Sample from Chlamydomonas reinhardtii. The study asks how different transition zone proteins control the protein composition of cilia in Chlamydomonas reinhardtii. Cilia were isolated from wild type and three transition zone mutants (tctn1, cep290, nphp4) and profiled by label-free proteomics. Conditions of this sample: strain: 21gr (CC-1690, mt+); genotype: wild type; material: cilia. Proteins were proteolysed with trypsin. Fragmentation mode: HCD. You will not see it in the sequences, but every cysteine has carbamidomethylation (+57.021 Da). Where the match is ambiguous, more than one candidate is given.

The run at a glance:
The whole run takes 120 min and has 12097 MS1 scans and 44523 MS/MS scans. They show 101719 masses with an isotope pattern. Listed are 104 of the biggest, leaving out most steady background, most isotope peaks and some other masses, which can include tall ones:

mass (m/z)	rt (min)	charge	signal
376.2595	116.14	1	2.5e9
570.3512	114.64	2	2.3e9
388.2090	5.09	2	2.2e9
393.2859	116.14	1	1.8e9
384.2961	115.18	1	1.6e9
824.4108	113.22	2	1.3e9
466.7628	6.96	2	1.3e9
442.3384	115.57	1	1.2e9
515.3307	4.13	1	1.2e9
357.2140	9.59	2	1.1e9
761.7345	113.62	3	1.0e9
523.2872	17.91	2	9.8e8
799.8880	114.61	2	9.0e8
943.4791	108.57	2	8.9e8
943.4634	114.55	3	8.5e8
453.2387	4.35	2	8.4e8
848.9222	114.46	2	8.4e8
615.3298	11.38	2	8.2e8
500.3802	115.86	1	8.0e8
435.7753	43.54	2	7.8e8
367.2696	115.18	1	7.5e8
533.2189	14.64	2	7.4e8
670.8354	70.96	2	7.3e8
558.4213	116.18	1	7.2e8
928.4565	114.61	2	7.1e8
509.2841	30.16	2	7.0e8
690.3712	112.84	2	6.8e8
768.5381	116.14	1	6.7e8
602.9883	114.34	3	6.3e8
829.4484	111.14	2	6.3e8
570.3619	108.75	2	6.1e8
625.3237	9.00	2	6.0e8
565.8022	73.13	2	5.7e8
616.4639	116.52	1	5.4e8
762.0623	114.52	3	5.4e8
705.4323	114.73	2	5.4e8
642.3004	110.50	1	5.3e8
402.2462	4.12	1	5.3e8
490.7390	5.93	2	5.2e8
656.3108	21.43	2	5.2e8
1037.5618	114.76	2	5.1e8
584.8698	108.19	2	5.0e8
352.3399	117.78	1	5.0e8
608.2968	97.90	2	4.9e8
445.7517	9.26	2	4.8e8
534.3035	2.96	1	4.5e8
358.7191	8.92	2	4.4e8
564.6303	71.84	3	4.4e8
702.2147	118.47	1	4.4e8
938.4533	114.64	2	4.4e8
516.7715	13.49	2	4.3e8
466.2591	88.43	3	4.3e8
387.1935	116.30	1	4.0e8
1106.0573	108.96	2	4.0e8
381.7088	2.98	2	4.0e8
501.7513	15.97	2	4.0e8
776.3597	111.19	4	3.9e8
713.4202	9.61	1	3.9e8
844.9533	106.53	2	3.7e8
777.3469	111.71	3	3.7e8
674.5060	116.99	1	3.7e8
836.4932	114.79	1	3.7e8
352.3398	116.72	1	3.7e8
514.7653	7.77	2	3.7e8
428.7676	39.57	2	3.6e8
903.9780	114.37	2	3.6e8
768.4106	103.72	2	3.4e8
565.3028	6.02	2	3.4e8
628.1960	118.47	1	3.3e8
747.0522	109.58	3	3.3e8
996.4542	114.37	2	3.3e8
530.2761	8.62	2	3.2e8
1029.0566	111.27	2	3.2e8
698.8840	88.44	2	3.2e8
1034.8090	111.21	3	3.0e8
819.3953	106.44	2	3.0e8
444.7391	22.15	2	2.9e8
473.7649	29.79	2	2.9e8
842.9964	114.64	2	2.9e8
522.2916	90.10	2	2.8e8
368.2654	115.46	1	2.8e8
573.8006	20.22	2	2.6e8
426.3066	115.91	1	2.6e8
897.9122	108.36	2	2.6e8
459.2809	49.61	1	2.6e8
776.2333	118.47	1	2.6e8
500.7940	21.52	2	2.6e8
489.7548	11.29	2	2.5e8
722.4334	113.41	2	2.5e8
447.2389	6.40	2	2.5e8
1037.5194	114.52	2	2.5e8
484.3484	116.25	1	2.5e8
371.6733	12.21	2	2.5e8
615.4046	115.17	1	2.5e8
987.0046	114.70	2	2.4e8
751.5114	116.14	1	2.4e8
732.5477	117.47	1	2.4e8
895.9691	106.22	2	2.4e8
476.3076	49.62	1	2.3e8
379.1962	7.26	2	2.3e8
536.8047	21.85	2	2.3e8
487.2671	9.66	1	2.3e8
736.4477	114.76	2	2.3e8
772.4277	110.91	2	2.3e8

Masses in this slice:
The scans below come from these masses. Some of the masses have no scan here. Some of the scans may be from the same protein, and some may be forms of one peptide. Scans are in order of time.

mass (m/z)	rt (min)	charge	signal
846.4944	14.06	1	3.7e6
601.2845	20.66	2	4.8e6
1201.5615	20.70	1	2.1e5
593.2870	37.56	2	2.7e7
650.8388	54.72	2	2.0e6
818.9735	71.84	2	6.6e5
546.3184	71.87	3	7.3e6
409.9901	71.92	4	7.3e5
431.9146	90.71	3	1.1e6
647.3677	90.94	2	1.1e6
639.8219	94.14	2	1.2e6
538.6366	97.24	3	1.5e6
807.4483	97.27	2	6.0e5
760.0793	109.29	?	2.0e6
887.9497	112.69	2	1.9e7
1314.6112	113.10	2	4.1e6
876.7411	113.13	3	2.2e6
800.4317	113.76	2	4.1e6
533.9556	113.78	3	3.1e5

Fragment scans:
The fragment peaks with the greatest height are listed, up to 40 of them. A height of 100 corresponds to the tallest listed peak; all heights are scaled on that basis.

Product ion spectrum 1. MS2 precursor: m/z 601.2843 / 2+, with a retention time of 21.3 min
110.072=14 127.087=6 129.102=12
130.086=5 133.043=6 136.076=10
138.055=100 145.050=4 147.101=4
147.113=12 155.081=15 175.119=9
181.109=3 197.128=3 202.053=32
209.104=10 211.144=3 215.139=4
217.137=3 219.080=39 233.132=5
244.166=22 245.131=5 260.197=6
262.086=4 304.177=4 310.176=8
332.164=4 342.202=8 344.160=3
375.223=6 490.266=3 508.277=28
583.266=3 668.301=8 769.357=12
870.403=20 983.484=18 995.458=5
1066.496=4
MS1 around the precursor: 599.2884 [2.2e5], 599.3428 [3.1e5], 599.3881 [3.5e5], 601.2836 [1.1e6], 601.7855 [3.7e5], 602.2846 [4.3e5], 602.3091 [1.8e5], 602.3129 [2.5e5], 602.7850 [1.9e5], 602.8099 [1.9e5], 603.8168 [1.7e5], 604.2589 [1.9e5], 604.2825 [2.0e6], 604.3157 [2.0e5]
Ions assigned: 129.102 y1-18; 130.086 y1-17; 133.043 imm C(cam); 136.076 imm Y; 147.113 y1; 155.081 b2-64; 219.080 b2; 310.176 y2; 332.164 b3; 490.266 y4-18; 508.277 y4; 668.301 y5; 769.357 y6; 870.403 y7; 983.484 y8
Candidate: AM[Oxidation]LTTCPTYK, almost certain
From: Uncharacterized protein (CHLRE_11g467721v5, A0A2K3D7U0)

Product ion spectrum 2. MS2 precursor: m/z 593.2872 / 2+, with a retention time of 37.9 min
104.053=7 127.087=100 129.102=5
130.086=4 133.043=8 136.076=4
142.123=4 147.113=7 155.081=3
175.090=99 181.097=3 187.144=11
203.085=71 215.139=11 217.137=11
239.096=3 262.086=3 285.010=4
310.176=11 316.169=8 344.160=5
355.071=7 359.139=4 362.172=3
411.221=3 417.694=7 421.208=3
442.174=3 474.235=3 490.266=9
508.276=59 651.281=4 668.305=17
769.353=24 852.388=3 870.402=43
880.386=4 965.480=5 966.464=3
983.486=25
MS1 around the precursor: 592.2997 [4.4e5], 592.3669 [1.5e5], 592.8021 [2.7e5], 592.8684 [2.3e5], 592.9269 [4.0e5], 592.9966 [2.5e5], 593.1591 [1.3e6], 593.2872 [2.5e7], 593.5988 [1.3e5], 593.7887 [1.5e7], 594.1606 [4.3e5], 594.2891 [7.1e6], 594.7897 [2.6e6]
Compared with scan 1, the neutral mass is about 15.99 Da lighter. Recurring here: scan 1's y1, y2, y4, y5, y6, y7 and y8. Moved by the same mass: that scan's b2 to 203.085, b3 to 316.169.
Ions assigned: 104.053 imm M; 129.102 y1-18; 130.086 y1-17; 133.043 imm C(cam); 136.076 imm Y; 147.113 y1; 175.090 a2; 187.144 LT-28 internal; 203.085 b2; 215.139 LT internal; 262.086 TC internal; 310.176 y2; 316.169 b3; 344.160 PTY-18 internal; 359.139 TCP internal; 362.172 PTY internal; 411.221 y3; 490.266 y4-18; 508.276 y4; 651.281 y5-17; 668.305 y5; 769.353 y6; 852.388 y7-18; 870.402 y7; 965.480 y8-18; 966.464 y8-17; 983.486 y8
Candidate: AMLTTCPTYK, almost certain
From: Uncharacterized protein (CHLRE_11g467721v5, A0A2K3D7U0)

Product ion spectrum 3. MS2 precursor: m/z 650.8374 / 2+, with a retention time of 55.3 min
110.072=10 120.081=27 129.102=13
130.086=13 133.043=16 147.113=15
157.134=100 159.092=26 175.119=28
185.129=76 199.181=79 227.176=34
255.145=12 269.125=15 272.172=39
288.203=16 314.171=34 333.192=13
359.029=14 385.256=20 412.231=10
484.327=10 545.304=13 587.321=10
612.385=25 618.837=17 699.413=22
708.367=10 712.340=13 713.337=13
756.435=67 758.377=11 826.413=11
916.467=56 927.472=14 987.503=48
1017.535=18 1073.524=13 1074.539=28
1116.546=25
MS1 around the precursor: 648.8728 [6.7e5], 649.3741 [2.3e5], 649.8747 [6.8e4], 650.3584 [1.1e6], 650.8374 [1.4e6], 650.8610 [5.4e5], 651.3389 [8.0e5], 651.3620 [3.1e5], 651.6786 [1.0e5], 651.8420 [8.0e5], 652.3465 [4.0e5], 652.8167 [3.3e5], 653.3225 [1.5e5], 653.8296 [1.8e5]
Ions assigned: 133.043 imm C(cam); 157.134 a2; 175.119 y1; 185.129 b2; 255.145 y2-17; 272.172 y2; 314.171 b3; 385.256 y3; 484.327 y4; 612.385 y6; 699.413 y7; 756.435 y8; 916.467 y9; 987.503 y10; 1116.546 y11
Candidate: ALEACGSGAVLPR, almost certain
From: Radial spoke protein 14 (RSP14, A8HNV0)

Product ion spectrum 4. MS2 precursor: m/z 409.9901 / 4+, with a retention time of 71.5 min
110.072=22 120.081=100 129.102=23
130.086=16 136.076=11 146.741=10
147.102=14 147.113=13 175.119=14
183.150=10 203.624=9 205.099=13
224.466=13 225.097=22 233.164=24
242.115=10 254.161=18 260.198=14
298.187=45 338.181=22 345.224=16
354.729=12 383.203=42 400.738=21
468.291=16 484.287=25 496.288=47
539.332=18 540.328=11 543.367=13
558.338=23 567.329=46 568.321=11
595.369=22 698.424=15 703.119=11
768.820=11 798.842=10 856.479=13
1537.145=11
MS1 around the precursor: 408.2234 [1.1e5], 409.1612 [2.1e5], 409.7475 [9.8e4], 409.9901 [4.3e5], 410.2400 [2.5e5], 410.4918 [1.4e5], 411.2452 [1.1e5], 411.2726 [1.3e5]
Ions assigned: 110.072 imm H; 129.102 y1-18; 130.086 y1-17; 147.113 y1; 254.161 b2; 260.198 y2; 338.181 ISH internal; 383.203 b3; 468.291 a4; 484.287 y4; 496.288 b4; 539.332 a5; 567.329 b5; 568.321 b11-18(2+); 698.424 y6
Candidate: RPELALTGTTISHLK, almost certain
From: Uncharacterized protein (CHLRE_03g200950v5, A8IXN7)

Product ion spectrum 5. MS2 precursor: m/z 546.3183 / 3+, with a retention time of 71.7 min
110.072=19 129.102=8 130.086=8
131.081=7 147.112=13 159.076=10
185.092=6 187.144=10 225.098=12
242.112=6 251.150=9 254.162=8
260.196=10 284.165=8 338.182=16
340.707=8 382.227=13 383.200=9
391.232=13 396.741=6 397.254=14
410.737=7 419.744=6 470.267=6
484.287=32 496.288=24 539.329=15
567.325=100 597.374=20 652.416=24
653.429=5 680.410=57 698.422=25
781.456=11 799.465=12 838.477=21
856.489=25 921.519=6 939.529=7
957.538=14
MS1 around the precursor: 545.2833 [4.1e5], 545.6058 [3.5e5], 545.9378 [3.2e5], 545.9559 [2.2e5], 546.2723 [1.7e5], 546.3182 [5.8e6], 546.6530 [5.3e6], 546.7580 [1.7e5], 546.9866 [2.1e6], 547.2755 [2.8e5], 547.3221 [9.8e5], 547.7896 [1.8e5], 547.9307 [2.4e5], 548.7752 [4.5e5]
The same neutral mass as scan 4, in a different charge state and at about the same time. Shared peaks include scan 4's b2, b3, b4, b5, y1, y2, y4 and y6.
Ions assigned: 110.072 imm H; 129.102 y1-18; 130.086 y1-17; 131.081 TG-28 internal; 147.112 y1; 159.076 TG internal; 225.098 SH internal; 251.150 HL internal; 254.162 b2; 260.196 y2; 284.165 b5(2+); 338.182 ISH internal; 340.707 b6(2+); 382.227 b7-18(2+); 383.200 b3; 391.232 b7(2+); 397.254 y3; 410.737 b8-18(2+); 419.744 b8(2+); 470.267 b9(2+); 484.287 y4; 496.288 b4; 539.329 a5; 567.325 b5; 597.374 y5; 652.416 a6; 680.410 b6; 698.422 y6; 781.456 b7; 799.465 y7; 838.477 b8; 856.489 y8; 921.519 b9-18; 939.529 b9; 957.538 y9
Candidate: RPELALTGTTISHLK, almost certain
From: Uncharacterized protein (CHLRE_03g200950v5, A8IXN7)

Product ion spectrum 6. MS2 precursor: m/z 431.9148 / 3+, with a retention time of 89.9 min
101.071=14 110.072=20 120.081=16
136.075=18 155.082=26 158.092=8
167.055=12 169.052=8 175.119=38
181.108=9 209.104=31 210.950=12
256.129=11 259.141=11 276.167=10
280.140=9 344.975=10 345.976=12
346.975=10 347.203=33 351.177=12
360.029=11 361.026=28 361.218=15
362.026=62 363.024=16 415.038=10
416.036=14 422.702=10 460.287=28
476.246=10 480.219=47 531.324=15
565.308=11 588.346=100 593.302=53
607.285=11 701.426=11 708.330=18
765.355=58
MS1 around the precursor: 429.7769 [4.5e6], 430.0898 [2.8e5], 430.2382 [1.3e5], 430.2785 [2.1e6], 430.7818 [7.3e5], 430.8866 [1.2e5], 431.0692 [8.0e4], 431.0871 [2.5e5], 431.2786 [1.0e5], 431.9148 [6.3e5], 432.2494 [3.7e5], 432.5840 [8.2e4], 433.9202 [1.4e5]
Ions assigned: 110.072 imm H; 158.092 y1-17; 175.119 y1; 181.108 a2; 209.104 b2; 259.141 y2-17; 276.167 y2; 280.140 b3; 347.203 y3; 351.177 b4; 460.287 y4; 480.219 b5; 531.324 y5; 565.308 a6; 588.346 y6; 593.302 b6; 701.426 y7
Candidate: HAAAELLGALATR, almost certain
From: Radial spoke protein 14 (RSP14, A8HNV0)

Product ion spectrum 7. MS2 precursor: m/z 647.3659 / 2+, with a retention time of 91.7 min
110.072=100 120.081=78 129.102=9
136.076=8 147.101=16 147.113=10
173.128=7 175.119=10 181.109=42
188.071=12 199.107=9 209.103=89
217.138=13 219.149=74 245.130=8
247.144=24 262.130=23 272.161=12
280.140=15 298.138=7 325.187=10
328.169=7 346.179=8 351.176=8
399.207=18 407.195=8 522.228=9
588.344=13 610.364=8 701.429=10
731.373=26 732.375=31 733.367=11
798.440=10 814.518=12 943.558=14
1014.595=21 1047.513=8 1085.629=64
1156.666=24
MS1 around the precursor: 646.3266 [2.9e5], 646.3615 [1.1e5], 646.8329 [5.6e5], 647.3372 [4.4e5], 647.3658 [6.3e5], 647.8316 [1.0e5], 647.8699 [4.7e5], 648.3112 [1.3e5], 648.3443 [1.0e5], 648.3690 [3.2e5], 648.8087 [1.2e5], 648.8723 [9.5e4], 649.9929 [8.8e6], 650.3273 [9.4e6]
Same neutral mass as scan 6, in a different charge state, but 2 min later. The peaks in common include that scan's b2, b3, b4, y1, y6 and y7.
Ions assigned: 110.072 imm H; 175.119 y1; 181.109 a2; 209.103 b2; 262.130 b3-18; 280.140 b3; 351.176 b4; 588.344 y6; 701.429 y7; 814.518 y8; 943.558 y9; 1014.595 y10; 1085.629 y11; 1156.666 y12
Candidate: HAAAELLGALATR, almost certain
From: Radial spoke protein 14 (RSP14, A8HNV0)

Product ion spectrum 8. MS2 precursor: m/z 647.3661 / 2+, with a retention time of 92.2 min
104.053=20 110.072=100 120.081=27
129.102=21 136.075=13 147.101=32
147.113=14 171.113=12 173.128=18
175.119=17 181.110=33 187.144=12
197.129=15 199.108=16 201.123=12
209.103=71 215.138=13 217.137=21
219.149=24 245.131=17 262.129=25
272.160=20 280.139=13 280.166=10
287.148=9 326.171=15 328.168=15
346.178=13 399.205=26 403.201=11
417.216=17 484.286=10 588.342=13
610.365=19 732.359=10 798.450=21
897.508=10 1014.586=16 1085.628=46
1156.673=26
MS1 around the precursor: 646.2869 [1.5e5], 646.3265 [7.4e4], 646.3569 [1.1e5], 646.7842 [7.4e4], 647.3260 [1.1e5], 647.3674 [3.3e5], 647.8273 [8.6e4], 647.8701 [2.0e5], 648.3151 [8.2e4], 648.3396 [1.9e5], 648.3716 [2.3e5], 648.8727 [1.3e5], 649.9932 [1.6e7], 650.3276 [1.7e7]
Same precursor as scan 7. Shared peaks include scan 7's b2, b3, y1, y6, y10, y11 and y12.
Ions assigned: 110.072 imm H; 171.113 LG internal; 175.119 y1; 181.110 a2; 209.103 b2; 262.129 b3-18; 280.139 b3; 588.342 y6; 1014.586 y10; 1085.628 y11; 1156.673 y12
Candidate: HAAAELLGALATR, highly likely
From: Radial spoke protein 14 (RSP14, A8HNV0)

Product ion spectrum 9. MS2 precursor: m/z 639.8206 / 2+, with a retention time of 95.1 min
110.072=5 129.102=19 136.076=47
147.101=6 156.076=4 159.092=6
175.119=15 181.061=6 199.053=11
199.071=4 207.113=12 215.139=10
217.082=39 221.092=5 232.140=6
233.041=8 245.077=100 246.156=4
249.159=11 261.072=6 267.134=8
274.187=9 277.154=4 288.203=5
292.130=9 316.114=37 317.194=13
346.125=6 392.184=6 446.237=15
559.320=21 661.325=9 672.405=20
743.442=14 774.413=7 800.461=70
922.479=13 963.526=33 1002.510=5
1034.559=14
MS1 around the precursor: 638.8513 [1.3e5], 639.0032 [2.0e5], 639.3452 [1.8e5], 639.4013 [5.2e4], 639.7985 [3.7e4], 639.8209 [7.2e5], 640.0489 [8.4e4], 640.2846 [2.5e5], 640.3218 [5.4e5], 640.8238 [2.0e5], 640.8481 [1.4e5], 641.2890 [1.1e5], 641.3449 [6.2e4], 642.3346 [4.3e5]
Ions assigned: 136.076 imm Y; 175.119 y1; 217.082 a2; 221.092 YG internal; 245.077 b2; 246.156 y2; 292.130 AYG internal; 316.114 b3; 317.194 y3; 446.237 y4; 559.320 y5; 672.405 y6; 743.442 y7; 800.461 y8; 963.526 y9; 1034.559 y10
Candidate: DEAYGALIEAAR, almost certain
From: Radial spoke protein 14 (RSP14, A8HNV0)

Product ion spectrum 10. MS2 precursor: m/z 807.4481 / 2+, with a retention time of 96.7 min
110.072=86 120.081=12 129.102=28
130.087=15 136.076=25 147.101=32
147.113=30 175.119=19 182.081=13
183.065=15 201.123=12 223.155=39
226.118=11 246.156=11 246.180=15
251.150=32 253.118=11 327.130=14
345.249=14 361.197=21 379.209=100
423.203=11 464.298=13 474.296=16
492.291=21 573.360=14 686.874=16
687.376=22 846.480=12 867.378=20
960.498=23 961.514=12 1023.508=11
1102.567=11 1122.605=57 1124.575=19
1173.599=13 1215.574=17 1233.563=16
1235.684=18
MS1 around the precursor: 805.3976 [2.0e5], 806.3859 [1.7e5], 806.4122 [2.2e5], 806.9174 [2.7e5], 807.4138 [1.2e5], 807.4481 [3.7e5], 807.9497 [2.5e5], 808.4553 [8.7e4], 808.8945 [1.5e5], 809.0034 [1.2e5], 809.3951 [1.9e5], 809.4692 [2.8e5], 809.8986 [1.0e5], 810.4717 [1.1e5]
Ions assigned: 110.072 imm H; 120.081 imm F; 129.102 y1-18; 130.087 y1-17; 147.113 y1; 201.123 TV internal; 223.155 HI-28 internal; 246.180 y2; 251.150 HI internal; 345.249 y3; 361.197 b3-18; 379.209 b3; 464.298 a4; 474.296 y4; 492.291 b4; 573.360 y5; 686.874 y12(2+); 687.376 y12(2+) M+1; 1122.605 y10; 1235.684 y11
Candidate: LQHIFETATVEVVK, almost certain
From: Radial spoke protein 14 (RSP14, A8HNV0)

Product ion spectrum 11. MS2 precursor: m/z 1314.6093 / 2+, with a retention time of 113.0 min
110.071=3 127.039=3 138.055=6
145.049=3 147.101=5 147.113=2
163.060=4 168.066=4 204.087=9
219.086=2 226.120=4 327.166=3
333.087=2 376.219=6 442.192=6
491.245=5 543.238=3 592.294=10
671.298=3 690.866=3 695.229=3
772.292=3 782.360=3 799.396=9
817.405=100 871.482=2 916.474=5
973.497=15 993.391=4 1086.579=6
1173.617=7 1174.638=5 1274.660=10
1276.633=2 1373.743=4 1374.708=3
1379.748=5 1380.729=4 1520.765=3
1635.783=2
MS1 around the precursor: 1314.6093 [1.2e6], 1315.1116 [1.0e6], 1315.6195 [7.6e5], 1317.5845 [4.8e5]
Ions assigned: 147.113 y1; 226.120 PQ internal; 327.166 PQT internal; 333.087 GCD internal; 376.219 y3; 442.192 PQTD internal; 491.245 y4; 543.238 PQTDT internal; 592.294 y5; 671.298 PQTDTQ internal; 695.229 b7; 799.396 y7-18; 817.405 y7; 916.474 y8; 973.497 y9; 993.391 b10; 1086.579 y10; 1173.617 y11; 1274.660 y12
Candidate: SSSTGCDLNADFVTSLGVPQTDTQK, almost certain
From: Uncharacterized protein (CHLRE_11g467721v5, A0A2K3D7U0)

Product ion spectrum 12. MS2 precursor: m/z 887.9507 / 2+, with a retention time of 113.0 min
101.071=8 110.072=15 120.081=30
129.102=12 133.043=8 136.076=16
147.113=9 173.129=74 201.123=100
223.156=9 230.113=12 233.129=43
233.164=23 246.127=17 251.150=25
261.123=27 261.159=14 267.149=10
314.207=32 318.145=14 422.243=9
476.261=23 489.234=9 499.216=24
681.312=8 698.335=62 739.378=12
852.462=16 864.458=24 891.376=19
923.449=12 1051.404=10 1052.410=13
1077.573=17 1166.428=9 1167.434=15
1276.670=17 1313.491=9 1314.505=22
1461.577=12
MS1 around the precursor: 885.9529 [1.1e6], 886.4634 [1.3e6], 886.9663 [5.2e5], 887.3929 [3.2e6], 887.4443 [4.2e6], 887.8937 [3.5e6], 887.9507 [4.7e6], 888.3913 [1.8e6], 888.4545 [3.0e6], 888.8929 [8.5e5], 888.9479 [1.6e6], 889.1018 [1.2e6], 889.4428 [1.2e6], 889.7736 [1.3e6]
Ions assigned: 110.072 imm H; 136.076 imm Y; 223.156 a2; 251.150 b2; 422.243 PPIN internal; 489.234 PYEV internal; 681.312 y6-17; 698.335 y6; 739.378 b6; 852.462 b7; 923.449 y9; 1077.573 b10
Candidate: HLPYEVLPGAPPINEE, about even
From: Radial spoke protein 14 (RSP14, A8HNV0), if the peptide is right
Further peaks fit a co-eluting peptide: TVLFFDCPEEEMEK (2+, m/z 887.39): 147.113 y1; 201.123 b2; 314.207 b3; 891.376 y7; 1051.404 y8; 1166.428 y9

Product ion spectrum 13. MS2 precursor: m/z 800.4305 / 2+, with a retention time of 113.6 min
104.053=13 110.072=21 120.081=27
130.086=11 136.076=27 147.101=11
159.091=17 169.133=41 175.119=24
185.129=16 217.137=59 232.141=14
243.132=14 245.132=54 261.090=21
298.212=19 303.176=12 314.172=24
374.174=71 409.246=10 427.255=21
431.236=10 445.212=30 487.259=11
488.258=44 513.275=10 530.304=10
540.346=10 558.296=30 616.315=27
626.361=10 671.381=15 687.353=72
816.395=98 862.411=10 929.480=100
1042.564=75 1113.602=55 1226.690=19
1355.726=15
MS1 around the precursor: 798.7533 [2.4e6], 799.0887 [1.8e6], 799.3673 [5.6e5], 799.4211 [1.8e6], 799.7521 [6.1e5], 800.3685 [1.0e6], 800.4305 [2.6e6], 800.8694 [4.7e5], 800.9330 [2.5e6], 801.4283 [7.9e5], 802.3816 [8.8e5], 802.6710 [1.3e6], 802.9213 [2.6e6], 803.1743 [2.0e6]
Ions assigned: 104.053 imm M; 175.119 y1; 185.129 LA internal; 217.137 a2; 232.141 y2; 243.132 EL internal; 245.132 b2; 261.090 ME internal; 298.212 LAL internal; 303.176 y3; 314.172 ELA internal; 374.174 b3; 427.255 ELAL internal; 431.236 y5; 445.212 MELA internal; 487.259 b4; 488.258 y6; 513.275 y11-17(2+); 530.304 a5; 558.296 b5; 616.315 y7; 671.381 b6; 687.353 y8; 816.395 y9; 929.480 y10; 1042.564 y11; 1113.602 y12; 1226.690 y13; 1355.726 y14
Candidate: LMELALLEAQGGAAGR, almost certain
From: Radial spoke protein 14 (RSP14, A8HNV0)

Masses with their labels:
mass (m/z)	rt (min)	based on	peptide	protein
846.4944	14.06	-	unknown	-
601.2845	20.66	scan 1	AM[Oxidation]LTTCPTYK	Uncharacterized protein (A0A2K3D7U0)
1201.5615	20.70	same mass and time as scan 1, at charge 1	AM[Oxidation]LTTCPTYK	Uncharacterized protein (A0A2K3D7U0)
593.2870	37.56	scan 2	AMLTTCPTYK	Uncharacterized protein (A0A2K3D7U0)
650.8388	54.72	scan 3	ALEACGSGAVLPR	RSP14
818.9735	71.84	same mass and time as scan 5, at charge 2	RPELALTGTTISHLK	Uncharacterized protein (A8IXN7)
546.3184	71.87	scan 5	RPELALTGTTISHLK	Uncharacterized protein (A8IXN7)
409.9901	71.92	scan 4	RPELALTGTTISHLK	Uncharacterized protein (A8IXN7)
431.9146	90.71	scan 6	HAAAELLGALATR	RSP14
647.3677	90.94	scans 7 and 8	HAAAELLGALATR	RSP14
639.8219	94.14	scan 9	DEAYGALIEAAR	RSP14
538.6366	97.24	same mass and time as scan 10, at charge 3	LQHIFETATVEVVK	RSP14
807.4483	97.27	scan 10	LQHIFETATVEVVK	RSP14
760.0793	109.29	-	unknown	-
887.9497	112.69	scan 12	HLPYEVLPGAPPINEE (uncertain)	RSP14, if the peptide is right
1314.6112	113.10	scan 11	SSSTGCDLNADFVTSLGVPQTDTQK	Uncharacterized protein (A0A2K3D7U0)
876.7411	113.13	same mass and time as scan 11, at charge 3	SSSTGCDLNADFVTSLGVPQTDTQK	Uncharacterized protein (A0A2K3D7U0)
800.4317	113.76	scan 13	LMELALLEAQGGAAGR	RSP14
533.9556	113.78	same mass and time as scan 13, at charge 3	LMELALLEAQGGAAGR	RSP14

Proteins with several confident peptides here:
- Scans 1, 2 and 11: 2 peptides of Uncharacterized protein (CHLRE_11g467721v5, A0A2K3D7U0). These scans cover residues 73-97 and 279-288 of its 407 residues.
- Scans 3, 6, 7, 8, 9, 10 and 13: 5 peptides of Radial spoke protein 14 (RSP14, A8HNV0). These scans cover residues 139-150, 157-185, 233-245 and 345-358 of its 387 residues. Scan 12 may belong here too.